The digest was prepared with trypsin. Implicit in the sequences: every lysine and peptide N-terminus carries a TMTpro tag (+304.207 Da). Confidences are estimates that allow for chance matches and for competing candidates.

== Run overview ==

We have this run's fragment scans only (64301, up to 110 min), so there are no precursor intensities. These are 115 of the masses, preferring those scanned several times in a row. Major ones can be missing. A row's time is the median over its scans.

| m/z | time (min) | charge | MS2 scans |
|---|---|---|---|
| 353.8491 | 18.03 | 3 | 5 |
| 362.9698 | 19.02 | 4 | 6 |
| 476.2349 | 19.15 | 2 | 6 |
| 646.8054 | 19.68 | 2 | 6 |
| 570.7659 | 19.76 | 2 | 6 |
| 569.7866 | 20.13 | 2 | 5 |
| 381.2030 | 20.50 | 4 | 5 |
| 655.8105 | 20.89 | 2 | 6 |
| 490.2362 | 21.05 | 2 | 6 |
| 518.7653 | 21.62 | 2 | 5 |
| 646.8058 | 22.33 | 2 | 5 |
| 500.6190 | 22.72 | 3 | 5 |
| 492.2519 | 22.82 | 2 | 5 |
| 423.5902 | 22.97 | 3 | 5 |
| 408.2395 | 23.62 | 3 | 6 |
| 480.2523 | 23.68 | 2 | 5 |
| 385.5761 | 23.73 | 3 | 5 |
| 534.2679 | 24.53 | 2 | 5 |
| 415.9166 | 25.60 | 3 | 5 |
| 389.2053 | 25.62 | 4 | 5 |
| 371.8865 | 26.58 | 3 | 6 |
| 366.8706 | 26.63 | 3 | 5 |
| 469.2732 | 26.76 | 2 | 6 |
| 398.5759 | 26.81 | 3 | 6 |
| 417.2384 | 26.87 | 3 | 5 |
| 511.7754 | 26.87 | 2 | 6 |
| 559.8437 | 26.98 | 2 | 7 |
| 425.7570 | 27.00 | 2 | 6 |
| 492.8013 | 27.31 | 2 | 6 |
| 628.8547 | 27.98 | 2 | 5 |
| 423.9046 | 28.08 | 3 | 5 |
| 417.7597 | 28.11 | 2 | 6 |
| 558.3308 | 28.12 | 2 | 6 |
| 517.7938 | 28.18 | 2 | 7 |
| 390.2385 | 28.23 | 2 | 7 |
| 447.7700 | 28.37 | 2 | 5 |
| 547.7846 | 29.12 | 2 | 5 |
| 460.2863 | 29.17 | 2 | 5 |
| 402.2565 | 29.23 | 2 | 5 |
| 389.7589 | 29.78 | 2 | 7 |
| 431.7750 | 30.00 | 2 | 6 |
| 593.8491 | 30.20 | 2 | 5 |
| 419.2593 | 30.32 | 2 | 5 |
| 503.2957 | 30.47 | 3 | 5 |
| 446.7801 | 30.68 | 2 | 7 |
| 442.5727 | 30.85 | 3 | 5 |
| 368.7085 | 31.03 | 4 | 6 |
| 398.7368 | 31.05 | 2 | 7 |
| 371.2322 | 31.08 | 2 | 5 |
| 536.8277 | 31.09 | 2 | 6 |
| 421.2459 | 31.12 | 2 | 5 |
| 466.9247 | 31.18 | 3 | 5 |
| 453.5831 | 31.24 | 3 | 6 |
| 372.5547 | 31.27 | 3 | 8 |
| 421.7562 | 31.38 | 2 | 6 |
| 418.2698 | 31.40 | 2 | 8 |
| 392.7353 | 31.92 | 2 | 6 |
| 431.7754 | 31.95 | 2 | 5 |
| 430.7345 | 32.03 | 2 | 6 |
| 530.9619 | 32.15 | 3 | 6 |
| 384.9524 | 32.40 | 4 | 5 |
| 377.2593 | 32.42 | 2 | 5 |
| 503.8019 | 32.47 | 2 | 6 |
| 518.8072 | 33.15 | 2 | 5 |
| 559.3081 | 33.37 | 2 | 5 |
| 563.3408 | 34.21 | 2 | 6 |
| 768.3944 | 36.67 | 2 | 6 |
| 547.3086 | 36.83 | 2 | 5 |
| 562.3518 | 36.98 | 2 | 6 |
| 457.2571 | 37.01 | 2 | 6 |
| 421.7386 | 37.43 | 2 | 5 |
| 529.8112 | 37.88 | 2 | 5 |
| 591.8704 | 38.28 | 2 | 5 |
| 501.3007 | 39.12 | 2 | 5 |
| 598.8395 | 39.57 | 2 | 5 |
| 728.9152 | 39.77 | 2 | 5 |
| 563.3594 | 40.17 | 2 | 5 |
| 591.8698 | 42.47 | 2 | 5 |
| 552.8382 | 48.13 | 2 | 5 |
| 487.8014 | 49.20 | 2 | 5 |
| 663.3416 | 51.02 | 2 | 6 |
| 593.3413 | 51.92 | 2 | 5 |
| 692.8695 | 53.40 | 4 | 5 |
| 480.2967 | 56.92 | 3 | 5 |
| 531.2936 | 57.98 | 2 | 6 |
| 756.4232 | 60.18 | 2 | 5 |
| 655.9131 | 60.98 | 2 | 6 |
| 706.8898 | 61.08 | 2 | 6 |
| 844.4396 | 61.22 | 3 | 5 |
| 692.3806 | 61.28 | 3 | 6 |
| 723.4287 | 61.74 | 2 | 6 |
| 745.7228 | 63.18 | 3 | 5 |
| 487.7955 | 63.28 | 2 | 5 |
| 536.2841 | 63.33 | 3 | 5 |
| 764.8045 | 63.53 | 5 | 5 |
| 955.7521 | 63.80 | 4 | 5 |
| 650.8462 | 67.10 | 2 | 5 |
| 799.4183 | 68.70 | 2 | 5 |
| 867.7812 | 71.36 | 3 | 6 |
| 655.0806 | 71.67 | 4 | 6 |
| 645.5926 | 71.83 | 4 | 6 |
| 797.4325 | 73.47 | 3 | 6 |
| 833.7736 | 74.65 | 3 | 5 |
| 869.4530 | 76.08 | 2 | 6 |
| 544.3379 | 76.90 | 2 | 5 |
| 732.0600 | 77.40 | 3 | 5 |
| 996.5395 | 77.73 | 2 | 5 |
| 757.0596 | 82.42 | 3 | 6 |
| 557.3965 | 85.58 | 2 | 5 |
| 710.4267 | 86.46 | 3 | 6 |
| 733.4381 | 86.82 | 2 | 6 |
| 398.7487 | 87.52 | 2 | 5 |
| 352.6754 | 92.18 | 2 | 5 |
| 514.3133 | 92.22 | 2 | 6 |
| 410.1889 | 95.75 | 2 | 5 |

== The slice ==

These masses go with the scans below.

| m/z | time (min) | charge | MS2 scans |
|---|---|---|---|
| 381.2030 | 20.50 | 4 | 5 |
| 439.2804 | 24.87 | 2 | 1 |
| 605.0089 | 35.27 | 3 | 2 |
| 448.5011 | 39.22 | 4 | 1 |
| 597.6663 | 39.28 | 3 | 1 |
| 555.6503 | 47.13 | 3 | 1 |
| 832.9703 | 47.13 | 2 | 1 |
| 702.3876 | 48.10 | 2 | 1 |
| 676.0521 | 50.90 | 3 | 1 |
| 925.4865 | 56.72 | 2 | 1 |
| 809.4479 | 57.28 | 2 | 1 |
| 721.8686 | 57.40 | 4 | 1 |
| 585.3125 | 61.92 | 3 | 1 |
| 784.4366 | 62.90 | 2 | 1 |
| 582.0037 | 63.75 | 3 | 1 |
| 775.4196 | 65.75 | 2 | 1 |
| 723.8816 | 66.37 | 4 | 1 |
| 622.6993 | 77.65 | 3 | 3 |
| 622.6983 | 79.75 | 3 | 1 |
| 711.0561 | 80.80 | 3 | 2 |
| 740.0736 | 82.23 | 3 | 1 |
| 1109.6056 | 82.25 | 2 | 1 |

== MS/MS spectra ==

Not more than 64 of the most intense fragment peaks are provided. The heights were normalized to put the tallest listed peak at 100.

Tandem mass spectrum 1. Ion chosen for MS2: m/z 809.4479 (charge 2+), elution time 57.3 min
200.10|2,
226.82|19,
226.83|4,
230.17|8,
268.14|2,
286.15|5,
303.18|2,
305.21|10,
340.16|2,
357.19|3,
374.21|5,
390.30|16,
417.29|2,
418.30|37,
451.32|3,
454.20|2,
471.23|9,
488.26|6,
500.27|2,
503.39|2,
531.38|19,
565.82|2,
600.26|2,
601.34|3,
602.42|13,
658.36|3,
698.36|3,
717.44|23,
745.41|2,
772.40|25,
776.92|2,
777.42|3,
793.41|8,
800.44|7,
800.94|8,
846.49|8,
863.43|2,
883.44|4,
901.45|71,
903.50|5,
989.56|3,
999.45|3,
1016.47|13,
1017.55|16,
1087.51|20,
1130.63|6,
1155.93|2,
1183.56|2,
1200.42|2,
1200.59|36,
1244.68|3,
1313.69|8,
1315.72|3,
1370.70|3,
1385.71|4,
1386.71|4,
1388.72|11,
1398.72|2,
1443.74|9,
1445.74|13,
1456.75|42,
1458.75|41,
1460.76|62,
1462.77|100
Assignment: LLADEGNINAQR
Confidence in the match: 0.99
Fragment annotation: 303.18: y2, 374.21: y3, 488.26: y4, 601.34: y5, 772.40: y7, 901.45: y8, 1016.47: y9, 1087.51: y10, 1200.59: y11, 418.30: b1, 531.38: b2, 602.42: b3, 717.44: b4, 846.49: b5, 903.50: b6, 1017.55: b7, 1130.63: b8, 1244.68: b9, 1315.72: b10, 286.15: y2-NH3, 357.19: y3-NH3, 471.23: y4-NH3, 698.36: y6-NH3, 883.44: y8-H2O, 999.45: y9-NH3, 1183.56: y11-NH3, 390.30: a1, 503.39: a2, 989.56: a7, 800.44: parent-H2O++, 800.94: parent-NH3++, 200.10: internal AQ, 305.21: intact tag

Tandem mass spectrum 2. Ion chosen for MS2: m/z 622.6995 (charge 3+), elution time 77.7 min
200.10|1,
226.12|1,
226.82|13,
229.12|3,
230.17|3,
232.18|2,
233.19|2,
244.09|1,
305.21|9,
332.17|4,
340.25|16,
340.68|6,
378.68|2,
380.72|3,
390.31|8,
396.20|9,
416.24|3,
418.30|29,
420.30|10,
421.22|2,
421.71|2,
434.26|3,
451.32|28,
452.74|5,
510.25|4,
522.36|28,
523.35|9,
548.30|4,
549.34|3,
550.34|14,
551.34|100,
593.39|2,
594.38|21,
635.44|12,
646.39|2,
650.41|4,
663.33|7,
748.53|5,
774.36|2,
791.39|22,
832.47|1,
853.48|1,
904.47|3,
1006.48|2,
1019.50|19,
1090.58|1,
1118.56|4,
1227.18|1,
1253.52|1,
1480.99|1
Assignment: Q[Deamidated]NDQIDVLLAK
Confidence in the match: 0.90
Not ruled out: QN[Deamidated]DQIDVLLAK (prob. 0.05)
Positional isomers that this scan does not fully resolve.
Fragment annotation (best match): 451.32: y1, 522.36: y2, 635.44: y3, 748.53: y4, 434.26: b1, 548.30: b2, 663.33: b3, 791.39: b4, 904.47: b5, 1019.50: b6, 1118.56: b7, 774.36: b4-NH3, 305.21: intact tag

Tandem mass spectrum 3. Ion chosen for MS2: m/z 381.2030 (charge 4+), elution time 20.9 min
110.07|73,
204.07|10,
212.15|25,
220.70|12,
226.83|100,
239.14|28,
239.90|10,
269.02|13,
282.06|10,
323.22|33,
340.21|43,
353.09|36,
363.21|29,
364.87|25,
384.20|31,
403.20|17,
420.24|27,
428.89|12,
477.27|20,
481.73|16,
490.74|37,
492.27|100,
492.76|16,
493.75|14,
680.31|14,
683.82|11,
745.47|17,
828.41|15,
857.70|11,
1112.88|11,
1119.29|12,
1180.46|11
Assignment: no reliable match

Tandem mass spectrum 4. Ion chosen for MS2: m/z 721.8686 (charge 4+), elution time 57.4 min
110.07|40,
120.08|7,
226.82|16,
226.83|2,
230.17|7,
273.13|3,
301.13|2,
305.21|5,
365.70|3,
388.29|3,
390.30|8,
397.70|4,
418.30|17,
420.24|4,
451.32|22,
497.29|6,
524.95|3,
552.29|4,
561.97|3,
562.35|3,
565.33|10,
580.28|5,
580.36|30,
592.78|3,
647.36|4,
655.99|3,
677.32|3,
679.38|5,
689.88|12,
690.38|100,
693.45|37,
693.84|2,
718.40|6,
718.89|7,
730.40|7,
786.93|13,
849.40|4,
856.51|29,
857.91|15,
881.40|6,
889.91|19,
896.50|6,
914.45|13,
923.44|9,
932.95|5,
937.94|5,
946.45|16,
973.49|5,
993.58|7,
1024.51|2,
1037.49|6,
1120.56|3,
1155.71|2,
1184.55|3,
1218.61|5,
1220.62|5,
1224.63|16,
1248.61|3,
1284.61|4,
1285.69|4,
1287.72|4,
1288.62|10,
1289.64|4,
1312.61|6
Assignment: IM[Oxidation]NDENFQHGGTNIHYLEK
Confidence in the match: 0.99
Fragment annotation: 451.32: y1, 580.36: y2, 693.45: y3, 856.51: y4, 993.58: y5, 497.29: y5++, 689.88: y9++, 718.40: y10++, 786.93: y11++, 524.95: y11+++, 418.30: b1, 565.33: b2, 679.38: b3, 923.44: b5, 1037.49: b6, 1184.55: b7, 1312.61: b8, 889.91: b13++, 946.45: b14++, 562.35: y2-H2O, 420.24: y4-NH3++, 730.40: b4-CH4SO, 973.49: b6-CH4SO, 1120.56: b7-CH4SO, 1248.61: b8-CH4SO, 937.94: b14-NH3++, 390.30: a1, 1284.61: a8, 273.13: internal HY-CO, 301.13: internal HY, 110.07: imm. H, 120.08: imm. F, 305.21: intact tag, 718.89: y10++ 13C

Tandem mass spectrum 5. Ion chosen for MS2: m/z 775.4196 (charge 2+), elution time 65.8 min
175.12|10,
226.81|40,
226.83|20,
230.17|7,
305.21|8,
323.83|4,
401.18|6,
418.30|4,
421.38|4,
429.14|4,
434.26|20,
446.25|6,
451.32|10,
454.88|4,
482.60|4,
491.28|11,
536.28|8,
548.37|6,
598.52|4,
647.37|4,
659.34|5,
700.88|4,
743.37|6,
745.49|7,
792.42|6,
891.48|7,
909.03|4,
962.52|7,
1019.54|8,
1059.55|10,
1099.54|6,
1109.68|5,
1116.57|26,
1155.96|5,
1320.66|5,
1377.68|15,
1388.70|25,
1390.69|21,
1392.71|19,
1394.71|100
Assignment: EGPFGVAGLNER
Confidence in the match: 0.99
Fragment annotation: 175.12: y1, 659.34: y6, 1059.55: y10, 1116.57: y11, 434.26: b1, 491.28: b2, 792.42: b5, 891.48: b6, 962.52: b7, 1019.54: b8, 401.18: y3-NH3, 1099.54: y11-NH3, 305.21: intact tag

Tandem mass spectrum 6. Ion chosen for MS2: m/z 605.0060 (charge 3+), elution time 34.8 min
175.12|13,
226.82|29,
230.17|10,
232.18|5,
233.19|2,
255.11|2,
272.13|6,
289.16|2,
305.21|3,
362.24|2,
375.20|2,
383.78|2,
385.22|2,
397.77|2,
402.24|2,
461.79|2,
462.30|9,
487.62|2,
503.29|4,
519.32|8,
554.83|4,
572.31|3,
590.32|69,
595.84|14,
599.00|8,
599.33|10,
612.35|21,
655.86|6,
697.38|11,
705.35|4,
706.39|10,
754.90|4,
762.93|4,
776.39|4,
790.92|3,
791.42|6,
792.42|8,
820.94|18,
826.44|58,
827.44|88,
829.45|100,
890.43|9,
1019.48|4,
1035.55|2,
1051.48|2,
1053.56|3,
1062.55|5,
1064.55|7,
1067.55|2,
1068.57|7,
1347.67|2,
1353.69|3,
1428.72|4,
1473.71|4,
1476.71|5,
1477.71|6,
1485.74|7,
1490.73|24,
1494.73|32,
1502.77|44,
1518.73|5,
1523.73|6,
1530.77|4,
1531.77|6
Assignment: GKENADSTLNR
Confidence in the match: 0.99
Fragment annotation: 175.12: y1, 289.16: y2, 402.24: y3, 503.29: y4, 590.32: y5, 705.35: y6, 776.39: y7, 890.43: y8, 1019.48: y9, 362.24: b1, 397.77: b2++, 462.30: b3++, 519.32: b4++, 554.83: b5++, 612.35: b6++, 655.86: b7++, 706.39: b8++, 762.93: b9++, 272.13: y2-NH3, 385.22: y3-NH3, 572.31: y5-H2O, 697.38: b8-H2O++, 599.00: parent-H2O+++, 599.33: parent-NH3+++, 305.21: intact tag

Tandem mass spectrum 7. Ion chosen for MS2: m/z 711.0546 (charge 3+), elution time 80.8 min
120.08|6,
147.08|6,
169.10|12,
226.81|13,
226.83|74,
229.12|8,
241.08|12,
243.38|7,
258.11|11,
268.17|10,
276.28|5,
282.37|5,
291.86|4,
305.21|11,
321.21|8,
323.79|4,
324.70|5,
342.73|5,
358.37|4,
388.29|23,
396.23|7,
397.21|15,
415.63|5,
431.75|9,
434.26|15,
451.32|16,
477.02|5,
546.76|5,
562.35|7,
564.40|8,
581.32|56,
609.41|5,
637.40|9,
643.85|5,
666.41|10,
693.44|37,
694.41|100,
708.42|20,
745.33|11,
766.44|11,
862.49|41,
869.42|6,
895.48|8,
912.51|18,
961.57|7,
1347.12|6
Assignment: EFIPAVEEGFKEQ
Confidence in the match: 0.99
Fragment annotation: 147.08: y1, 708.42: y3, 912.51: y5, 434.26: b1, 581.32: b2, 694.41: b3, 862.49: b5, 961.57: b6, 258.11: y2-H2O, 895.48: y5-NH3, 666.41: a3, 169.10: internal PA, 229.12: internal VE, 268.17: internal PAV, 397.21: internal PAVE, 562.35: internal KE, 637.40: internal GFK, 766.44: internal EGFK, 120.08: imm. F, 305.21: intact tag

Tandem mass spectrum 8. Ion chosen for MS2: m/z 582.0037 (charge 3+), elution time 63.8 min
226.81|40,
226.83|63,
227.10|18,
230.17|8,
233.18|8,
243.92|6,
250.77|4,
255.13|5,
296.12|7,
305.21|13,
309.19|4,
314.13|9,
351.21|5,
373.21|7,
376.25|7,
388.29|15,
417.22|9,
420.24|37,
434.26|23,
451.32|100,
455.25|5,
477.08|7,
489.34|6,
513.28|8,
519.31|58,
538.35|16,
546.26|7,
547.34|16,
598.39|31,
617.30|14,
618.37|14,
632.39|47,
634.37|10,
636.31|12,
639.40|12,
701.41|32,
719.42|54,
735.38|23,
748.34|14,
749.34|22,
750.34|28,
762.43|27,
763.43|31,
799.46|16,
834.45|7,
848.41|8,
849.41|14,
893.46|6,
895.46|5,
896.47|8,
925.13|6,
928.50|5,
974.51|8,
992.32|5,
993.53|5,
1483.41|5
Assignment: DSEVVASITSK
Confidence in the match: 0.99
Fragment annotation: 451.32: y1, 538.35: y2, 639.40: y3, 420.24: b1, 636.31: b3, 735.38: b4, 834.45: b5, 974.51: b7-H2O, 305.21: intact tag
Probably mixed in: ELSQMVMAEQNR/3 at m/z 580.63, with 417.22: y3, 546.26: y4, 547.34: b2, 617.30: y5, 634.37: b3, 748.34: y6, 762.43: b4, 893.46: b5

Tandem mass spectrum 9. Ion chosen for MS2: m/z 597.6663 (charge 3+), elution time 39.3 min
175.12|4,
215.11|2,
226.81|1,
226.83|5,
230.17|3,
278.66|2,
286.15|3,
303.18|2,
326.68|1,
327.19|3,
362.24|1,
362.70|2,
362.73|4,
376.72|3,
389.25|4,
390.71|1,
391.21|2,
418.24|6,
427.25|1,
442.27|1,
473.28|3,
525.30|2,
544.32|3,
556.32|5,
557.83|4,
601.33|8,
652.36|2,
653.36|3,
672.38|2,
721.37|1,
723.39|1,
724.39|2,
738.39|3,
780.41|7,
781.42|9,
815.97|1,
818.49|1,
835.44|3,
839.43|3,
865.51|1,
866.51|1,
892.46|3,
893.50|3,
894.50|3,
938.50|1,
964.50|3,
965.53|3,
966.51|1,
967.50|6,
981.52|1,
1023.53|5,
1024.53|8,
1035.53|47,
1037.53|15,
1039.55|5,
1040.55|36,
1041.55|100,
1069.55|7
Assignment: HGGPVTVTHPDITR
Confidence in the match: 0.90
Fragment annotation: 175.12: y1, 389.25: y3, 601.33: y5, 738.39: y6, 839.43: y7, 938.50: y8, 1039.55: y9, 442.27: b1, 556.32: b3, 278.66: b3++, 327.19: b4++, 376.72: b5++, 427.25: b6++, 418.24: b6-H2O++

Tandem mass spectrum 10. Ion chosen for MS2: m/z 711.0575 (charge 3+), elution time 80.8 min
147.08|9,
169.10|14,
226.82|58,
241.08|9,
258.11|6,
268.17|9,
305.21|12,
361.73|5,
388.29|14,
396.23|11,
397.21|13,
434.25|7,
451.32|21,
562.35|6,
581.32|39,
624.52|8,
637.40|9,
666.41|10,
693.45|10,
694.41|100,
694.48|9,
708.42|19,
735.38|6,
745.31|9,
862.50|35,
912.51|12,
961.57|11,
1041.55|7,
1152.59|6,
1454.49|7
The same precursor as scan 7 and at about the same time. Shared peaks include that scan's b1, b2, b3, b5, b6, y1, y3 and y5.
Assignment: EFIPAVEEGFKEQ
Confidence in the match: 0.99
Fragment annotation: 147.08: y1, 708.42: y3, 912.51: y5, 1041.55: y6, 434.25: b1, 581.32: b2, 694.41: b3, 862.50: b5, 961.57: b6, 258.11: y2-H2O, 1152.59: y7-H2O, 666.41: a3, 169.10: internal PA, 268.17: internal PAV, 397.21: internal PAVE, 562.35: internal KE, 637.40: internal GFK, 305.21: intact tag

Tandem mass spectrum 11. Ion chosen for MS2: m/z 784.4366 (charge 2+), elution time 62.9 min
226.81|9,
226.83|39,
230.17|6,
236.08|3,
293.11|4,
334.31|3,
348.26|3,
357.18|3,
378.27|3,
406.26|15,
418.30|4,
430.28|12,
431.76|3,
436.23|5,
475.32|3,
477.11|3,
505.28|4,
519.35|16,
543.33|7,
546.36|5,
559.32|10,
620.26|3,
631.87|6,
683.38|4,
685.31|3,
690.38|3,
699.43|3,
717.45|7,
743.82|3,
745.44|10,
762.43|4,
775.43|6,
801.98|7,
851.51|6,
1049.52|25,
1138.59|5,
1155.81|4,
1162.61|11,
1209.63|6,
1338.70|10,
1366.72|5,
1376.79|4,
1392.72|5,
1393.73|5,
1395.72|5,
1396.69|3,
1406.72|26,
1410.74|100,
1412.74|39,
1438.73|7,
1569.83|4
Assignment: TLPTYEEAIAR
Confidence in the match: 0.99
Fragment annotation: 430.28: y4, 559.32: y5, 1049.52: y9, 1162.61: y10, 406.26: b1, 519.35: b2, 717.45: b4, 1138.59: b7, 1209.63: b8, 699.43: b4-H2O, 378.27: a1, 775.43: parent-H2O++, 620.26: internal PTYEE

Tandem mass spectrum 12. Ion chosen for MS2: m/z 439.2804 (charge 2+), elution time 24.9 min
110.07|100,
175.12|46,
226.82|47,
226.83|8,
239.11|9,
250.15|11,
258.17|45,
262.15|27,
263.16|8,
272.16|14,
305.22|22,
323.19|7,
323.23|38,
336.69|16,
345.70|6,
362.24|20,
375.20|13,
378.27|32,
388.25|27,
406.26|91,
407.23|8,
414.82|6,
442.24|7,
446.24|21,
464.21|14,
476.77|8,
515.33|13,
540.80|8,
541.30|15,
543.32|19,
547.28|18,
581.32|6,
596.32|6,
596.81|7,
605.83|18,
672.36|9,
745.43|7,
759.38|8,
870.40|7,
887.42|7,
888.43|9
Assignment: unassigned

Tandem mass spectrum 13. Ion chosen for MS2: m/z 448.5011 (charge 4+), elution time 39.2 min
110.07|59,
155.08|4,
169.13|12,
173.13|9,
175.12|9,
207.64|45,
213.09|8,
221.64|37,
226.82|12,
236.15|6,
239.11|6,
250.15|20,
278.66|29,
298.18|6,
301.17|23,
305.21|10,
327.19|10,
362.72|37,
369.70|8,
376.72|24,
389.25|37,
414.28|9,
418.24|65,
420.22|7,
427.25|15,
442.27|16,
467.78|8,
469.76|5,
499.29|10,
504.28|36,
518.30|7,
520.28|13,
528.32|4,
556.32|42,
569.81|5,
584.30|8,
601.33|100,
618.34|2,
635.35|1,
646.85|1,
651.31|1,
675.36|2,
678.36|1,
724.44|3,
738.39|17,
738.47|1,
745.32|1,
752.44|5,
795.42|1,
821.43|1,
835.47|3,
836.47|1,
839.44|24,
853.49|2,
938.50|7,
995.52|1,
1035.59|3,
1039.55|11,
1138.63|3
Same neutral mass as scan 9, at another charge and at about the same time. The peaks in common include that scan's b6++, y1, y3, y5, y6, y7, y8 and y9.
Assignment: HGGPVTVTHPDITR
Confidence in the match: 0.99
Fragment annotation: 175.12: y1, 389.25: y3, 504.28: y4, 601.33: y5, 301.17: y5++, 738.39: y6, 369.70: y6++, 839.44: y7, 420.22: y7++, 938.50: y8, 469.76: y8++, 1039.55: y9, 520.28: y9++, 1138.63: y10, 569.81: y10++, 618.34: y11++, 646.85: y12++, 675.36: y13++, 442.27: b1, 221.64: b1++, 499.29: b2, 250.15: b2++, 556.32: b3, 278.66: b3++, 327.19: b4++, 752.44: b5, 376.72: b5++, 853.49: b6, 427.25: b6++, 584.30: y5-NH3, 821.43: y7-H2O, 835.47: b6-H2O, 418.24: b6-H2O++, 467.78: b7-H2O++, 1035.59: b8-H2O, 518.30: b8-H2O++, 414.28: a1, 528.32: a3, 724.44: a5, 155.08: internal GP, 213.09: internal PD, 239.11: internal TH, 298.18: internal PVT, 635.35: internal PVTVTH, 110.07: imm. H, 305.21: intact tag

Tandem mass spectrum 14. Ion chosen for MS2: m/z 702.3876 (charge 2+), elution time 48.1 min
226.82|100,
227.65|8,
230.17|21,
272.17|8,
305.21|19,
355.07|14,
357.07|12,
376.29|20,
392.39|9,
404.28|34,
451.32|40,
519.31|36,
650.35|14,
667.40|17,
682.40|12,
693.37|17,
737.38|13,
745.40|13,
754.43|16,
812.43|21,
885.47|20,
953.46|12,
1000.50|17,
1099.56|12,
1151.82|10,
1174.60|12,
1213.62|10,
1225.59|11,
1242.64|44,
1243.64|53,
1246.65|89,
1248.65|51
Assignment: VDMSSEK
Confidence in the match: 0.99
Fragment annotation: 451.32: y1, 667.40: y3, 754.43: y4, 885.47: y5, 1000.50: y6, 404.28: b1, 519.31: b2, 650.35: b3, 737.38: b4, 953.46: b6, 376.29: a1, 693.37: parent-H2O++, 305.21: intact tag

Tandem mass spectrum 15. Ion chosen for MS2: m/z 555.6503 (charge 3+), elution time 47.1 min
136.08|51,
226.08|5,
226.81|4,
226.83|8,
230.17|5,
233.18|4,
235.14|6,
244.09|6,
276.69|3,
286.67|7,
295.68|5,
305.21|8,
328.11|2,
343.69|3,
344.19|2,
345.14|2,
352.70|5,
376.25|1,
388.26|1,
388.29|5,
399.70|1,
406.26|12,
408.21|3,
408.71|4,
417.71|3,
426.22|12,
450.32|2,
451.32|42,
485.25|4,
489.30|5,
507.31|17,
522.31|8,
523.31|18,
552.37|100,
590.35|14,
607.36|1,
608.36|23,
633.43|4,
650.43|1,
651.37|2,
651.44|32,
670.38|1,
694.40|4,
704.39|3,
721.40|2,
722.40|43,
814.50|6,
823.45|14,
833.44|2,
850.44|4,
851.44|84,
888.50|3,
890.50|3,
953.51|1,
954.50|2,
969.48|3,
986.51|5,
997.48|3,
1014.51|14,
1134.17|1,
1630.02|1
Assignment: TTTNEYVTK
Confidence in the match: 0.99
Fragment annotation: 451.32: y1, 552.37: y2, 276.69: y2++, 651.44: y3, 814.50: y4, 406.26: b1, 507.31: b2, 608.36: b3, 722.40: b4, 851.44: b5, 1014.51: b6, 633.43: y3-H2O, 489.30: b2-H2O, 590.35: b3-H2O, 704.39: b4-H2O, 833.44: b5-H2O, 997.48: b6-NH3, 694.40: a4, 823.45: a5, 986.51: a6, 226.08: internal NE-H2O, 244.09: internal NE, 345.14: internal TNE, 136.08: imm. Y, 305.21: intact tag

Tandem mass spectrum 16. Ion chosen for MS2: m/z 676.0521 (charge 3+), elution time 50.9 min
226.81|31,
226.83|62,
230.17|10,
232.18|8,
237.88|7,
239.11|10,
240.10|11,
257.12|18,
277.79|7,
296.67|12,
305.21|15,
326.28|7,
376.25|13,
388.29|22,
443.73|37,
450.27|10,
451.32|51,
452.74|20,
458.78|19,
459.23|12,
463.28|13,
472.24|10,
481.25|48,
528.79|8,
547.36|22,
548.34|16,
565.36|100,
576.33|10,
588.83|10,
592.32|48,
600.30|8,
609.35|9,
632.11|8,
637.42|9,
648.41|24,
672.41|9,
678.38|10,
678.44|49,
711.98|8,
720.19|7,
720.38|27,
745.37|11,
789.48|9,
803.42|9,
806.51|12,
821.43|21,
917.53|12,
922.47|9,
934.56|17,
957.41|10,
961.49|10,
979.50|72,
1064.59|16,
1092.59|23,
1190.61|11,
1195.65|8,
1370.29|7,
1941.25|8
Assignment: SAEQTTGIQQINK
Confidence in the match: 0.99
Fragment annotation: 451.32: y1, 565.36: y2, 678.44: y3, 806.51: y4, 934.56: y5, 463.28: b2, 592.32: b3, 720.38: b4, 821.43: b5, 922.47: b6, 979.50: b7, 1092.59: b8, 548.34: y2-NH3, 789.48: y4-NH3, 917.53: y5-NH3, 803.42: b5-H2O, 961.49: b7-H2O, 1064.59: a8, 257.12: internal QQ, 305.21: intact tag

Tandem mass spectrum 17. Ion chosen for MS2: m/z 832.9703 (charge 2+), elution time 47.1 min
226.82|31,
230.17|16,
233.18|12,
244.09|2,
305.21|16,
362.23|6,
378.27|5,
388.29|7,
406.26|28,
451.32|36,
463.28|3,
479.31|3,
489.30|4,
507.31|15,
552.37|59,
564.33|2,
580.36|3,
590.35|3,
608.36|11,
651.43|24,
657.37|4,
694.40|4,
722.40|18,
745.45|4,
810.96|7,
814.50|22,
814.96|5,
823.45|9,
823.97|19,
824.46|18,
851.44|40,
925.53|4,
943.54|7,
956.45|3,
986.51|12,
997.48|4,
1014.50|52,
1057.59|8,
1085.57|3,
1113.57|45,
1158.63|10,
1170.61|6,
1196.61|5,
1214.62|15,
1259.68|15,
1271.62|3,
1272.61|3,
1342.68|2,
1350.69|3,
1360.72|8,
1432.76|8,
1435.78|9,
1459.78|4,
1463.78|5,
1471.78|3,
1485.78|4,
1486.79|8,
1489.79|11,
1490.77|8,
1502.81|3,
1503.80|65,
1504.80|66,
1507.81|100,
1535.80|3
The same neutral mass as scan 15, at another charge and at about the same time. Shared peaks include that scan's b3, b4, b5, b6, y1, y2, y3 and y4.
Assignment: TTTNEYVTK
Confidence in the match: 0.99
Fragment annotation: 451.32: y1, 552.37: y2, 651.43: y3, 814.50: y4, 943.54: y5, 1057.59: y6, 1158.63: y7, 1259.68: y8, 406.26: b1, 507.31: b2, 608.36: b3, 722.40: b4, 851.44: b5, 1014.50: b6, 1113.57: b7, 1214.62: b8, 925.53: y5-H2O, 489.30: b2-H2O, 590.35: b3-H2O, 997.48: b6-NH3, 1196.61: b8-H2O, 378.27: a1, 479.31: a2, 580.36: a3, 694.40: a4, 823.45: a5, 986.51: a6, 1085.57: a7, 823.97: parent-H2O++, 824.46: parent-NH3++, 244.09: internal NE, 305.21: intact tag

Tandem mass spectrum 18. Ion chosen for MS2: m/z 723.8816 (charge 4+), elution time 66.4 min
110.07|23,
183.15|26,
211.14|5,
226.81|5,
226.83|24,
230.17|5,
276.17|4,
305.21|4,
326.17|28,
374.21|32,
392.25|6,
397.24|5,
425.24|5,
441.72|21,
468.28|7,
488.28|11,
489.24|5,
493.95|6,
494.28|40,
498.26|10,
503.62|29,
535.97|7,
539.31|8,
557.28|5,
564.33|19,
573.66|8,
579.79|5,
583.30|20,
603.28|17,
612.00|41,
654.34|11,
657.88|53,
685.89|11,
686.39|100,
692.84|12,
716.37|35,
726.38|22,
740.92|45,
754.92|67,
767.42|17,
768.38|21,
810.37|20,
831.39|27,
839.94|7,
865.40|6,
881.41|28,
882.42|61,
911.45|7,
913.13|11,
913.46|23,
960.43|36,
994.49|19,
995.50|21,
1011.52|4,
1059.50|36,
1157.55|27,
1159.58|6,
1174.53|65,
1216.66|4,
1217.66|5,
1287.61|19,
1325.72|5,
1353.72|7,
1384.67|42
Assignment: SFLDKDGHPIDVEDINDQAR
Confidence in the match: 0.99
Fragment annotation: 374.21: y3, 489.24: y4, 603.28: y5, 716.37: y6, 831.39: y7, 960.43: y8, 1059.50: y9, 1174.53: y10, 1287.61: y11, 1384.67: y12, 692.84: y12++, 392.25: b1, 539.31: b2, 767.42: b4, 657.88: b6++, 686.39: b7++, 754.92: b8++, 503.62: b8+++, 535.97: b9+++, 573.66: b10+++, 612.00: b11+++, 726.38: b14+++, 183.15: internal PI-CO, 211.14: internal PI, 326.17: internal PID, 425.24: internal PIDV, 110.07: imm. H, 305.21: intact tag

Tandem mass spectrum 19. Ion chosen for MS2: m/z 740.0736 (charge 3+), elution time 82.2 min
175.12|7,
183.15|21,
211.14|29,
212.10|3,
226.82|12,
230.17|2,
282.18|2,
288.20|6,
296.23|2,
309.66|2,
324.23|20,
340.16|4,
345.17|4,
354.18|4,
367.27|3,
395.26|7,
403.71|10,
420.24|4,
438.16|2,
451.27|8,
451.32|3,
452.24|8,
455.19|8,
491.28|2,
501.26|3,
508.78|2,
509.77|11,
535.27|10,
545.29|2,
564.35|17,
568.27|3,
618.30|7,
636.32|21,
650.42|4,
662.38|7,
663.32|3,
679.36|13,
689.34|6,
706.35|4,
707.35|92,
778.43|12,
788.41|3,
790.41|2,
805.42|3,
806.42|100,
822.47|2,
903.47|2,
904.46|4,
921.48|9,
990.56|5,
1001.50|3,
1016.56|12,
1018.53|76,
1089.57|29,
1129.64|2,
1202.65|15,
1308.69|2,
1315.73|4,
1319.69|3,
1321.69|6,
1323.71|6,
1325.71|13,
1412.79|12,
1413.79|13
Assignment: DDTAVPLLAPNQDIYLR
Confidence in the match: 0.99
Fragment annotation: 175.12: y1, 288.20: y2, 451.27: y3, 564.35: y4, 921.48: y7, 1018.53: y8, 509.77: y8++, 1089.57: y9, 545.29: y9++, 1202.65: y10, 1315.73: y11, 1412.79: y12, 420.24: b1, 535.27: b2, 636.32: b3, 707.35: b4, 806.42: b5, 903.47: b6, 1016.56: b7, 1129.64: b8, 790.41: y6-NH3, 904.46: y7-NH3, 452.24: y7-H2O++, 1001.50: y8-NH3, 501.26: y8-NH3++, 618.30: b3-H2O, 689.34: b4-H2O, 788.41: b5-H2O, 778.43: a5, 183.15: internal PL-CO, 211.14: internal PL, 212.10: internal PN, 282.18: internal LAP, 324.23: internal PLL, 340.16: internal PNQ, 395.26: internal PLLA, 455.19: internal PNQD, 568.27: internal PNQDI, 1413.79: y12 13C

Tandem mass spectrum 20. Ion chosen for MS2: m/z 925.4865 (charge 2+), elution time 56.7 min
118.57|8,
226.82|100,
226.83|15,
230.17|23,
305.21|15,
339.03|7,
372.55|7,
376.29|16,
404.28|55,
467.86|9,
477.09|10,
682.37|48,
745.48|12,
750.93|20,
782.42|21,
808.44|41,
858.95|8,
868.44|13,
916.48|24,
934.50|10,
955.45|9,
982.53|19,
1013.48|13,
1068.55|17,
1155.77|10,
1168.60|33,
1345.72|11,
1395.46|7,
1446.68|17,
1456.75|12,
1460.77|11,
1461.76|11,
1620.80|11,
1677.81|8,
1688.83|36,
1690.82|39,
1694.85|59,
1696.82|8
Assignment: VYDGESLKDTD
Confidence in the match: 0.99
Fragment annotation: 782.42: y4, 982.53: y6, 1168.60: y8, 1446.68: y10, 404.28: b1, 682.37: b3, 868.44: b5, 955.45: b6, 1068.55: b7, 750.93: b8++, 808.44: b9++, 858.95: b10++, 376.29: a1, 916.48: parent-H2O++, 305.21: intact tag

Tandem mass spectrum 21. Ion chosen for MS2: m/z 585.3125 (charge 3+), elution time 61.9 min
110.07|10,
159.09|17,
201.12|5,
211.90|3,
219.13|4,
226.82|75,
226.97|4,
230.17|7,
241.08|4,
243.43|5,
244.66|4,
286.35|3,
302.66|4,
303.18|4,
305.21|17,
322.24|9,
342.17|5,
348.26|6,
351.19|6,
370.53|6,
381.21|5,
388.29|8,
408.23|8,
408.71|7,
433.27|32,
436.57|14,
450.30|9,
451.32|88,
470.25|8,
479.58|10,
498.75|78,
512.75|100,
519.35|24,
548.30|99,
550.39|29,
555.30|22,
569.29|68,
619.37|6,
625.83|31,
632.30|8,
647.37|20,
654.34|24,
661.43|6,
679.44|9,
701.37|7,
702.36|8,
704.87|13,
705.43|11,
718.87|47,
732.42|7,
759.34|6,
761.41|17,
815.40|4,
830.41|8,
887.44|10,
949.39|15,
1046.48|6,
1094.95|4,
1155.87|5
Assignment: QHMEGHLIGEVLS
Confidence in the match: 0.99
Fragment annotation: 219.13: y2, 433.27: b1, 701.37: b3, 351.19: b3++, 830.41: b4, 887.44: b5, 512.75: b6++, 569.29: b7++, 625.83: b8++, 654.34: b9++, 718.87: b10++, 201.12: y2-H2O, 110.07: imm. H, 305.21: intact tag

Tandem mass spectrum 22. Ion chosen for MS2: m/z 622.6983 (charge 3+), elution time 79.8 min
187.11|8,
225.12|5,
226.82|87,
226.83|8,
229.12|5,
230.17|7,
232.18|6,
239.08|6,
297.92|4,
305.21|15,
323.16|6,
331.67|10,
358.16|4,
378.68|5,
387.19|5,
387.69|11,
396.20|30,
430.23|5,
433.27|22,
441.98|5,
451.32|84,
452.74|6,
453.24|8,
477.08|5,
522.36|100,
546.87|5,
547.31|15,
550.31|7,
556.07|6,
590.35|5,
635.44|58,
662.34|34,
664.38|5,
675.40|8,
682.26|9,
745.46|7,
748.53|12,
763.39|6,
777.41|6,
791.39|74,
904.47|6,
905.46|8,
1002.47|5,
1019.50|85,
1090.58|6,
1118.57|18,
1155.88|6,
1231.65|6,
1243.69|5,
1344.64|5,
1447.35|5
The same precursor as scan 2, but 2 min later. A modification may sit on another residue here, which would move the fragments between the two sites. The peaks in common include that scan's b4, b5, b6, b7, y1, y2, y3 and y4.
Assignment: QNDQ[Deamidated]IDVLLAK
Confidence in the match: 0.99
Fragment annotation: 451.32: y1, 522.36: y2, 635.44: y3, 748.53: y4, 433.27: b1, 547.31: b2, 662.34: b3, 791.39: b4, 904.47: b5, 1019.50: b6, 1118.57: b7, 1231.65: b8, 1002.47: b6-NH3, 763.39: a4, 229.12: internal ID, 358.16: internal DQ[Deamidated]I, 305.21: intact tag

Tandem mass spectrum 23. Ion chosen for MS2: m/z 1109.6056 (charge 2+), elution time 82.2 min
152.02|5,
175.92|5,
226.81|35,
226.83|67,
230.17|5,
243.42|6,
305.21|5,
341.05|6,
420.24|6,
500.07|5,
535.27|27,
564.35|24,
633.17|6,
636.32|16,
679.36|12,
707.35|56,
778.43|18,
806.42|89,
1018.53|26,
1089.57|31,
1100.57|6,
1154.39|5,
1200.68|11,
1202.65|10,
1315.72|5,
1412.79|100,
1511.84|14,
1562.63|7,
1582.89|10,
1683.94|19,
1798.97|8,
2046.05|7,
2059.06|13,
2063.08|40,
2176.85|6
The same neutral mass as scan 19, at another charge and at about the same time. Shared peaks include that scan's b3, b4, b5, y4, y8, y9, y10 and y12.
Assignment: DDTAVPLLAPNQDIYLR
Confidence in the match: 0.99
Fragment annotation: 564.35: y4, 1018.53: y8, 1089.57: y9, 1202.65: y10, 1412.79: y12, 1511.84: y13, 1582.89: y14, 1683.94: y15, 1798.97: y16, 420.24: b1, 535.27: b2, 636.32: b3, 707.35: b4, 806.42: b5, 1200.68: b9, 778.43: a5, 305.21: intact tag

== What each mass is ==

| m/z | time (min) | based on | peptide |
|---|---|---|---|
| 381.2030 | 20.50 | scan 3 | unknown |
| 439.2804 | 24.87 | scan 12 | unknown |
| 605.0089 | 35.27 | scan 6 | GKENADSTLNR |
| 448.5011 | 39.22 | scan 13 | HGGPVTVTHPDITR |
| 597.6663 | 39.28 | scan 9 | HGGPVTVTHPDITR |
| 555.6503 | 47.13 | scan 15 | TTTNEYVTK |
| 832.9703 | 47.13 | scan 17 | TTTNEYVTK |
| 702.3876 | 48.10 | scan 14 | VDMSSEK |
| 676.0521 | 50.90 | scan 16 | SAEQTTGIQQINK |
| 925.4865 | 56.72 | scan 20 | VYDGESLKDTD |
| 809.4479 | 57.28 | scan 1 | LLADEGNINAQR |
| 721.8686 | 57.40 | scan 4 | IM[Oxidation]NDENFQHGGTNIHYLEK |
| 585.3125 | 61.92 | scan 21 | QHMEGHLIGEVLS |
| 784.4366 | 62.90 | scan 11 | TLPTYEEAIAR |
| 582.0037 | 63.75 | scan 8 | DSEVVASITSK |
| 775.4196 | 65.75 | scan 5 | EGPFGVAGLNER |
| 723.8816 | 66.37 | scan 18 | SFLDKDGHPIDVEDINDQAR |
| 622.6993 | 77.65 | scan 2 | Q[Deamidated]NDQIDVLLAK (site uncertain) |
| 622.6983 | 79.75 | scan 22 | QNDQ[Deamidated]IDVLLAK |
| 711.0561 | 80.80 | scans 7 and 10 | EFIPAVEEGFKEQ |
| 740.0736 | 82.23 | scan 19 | DDTAVPLLAPNQDIYLR |
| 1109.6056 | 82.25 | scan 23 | DDTAVPLLAPNQDIYLR |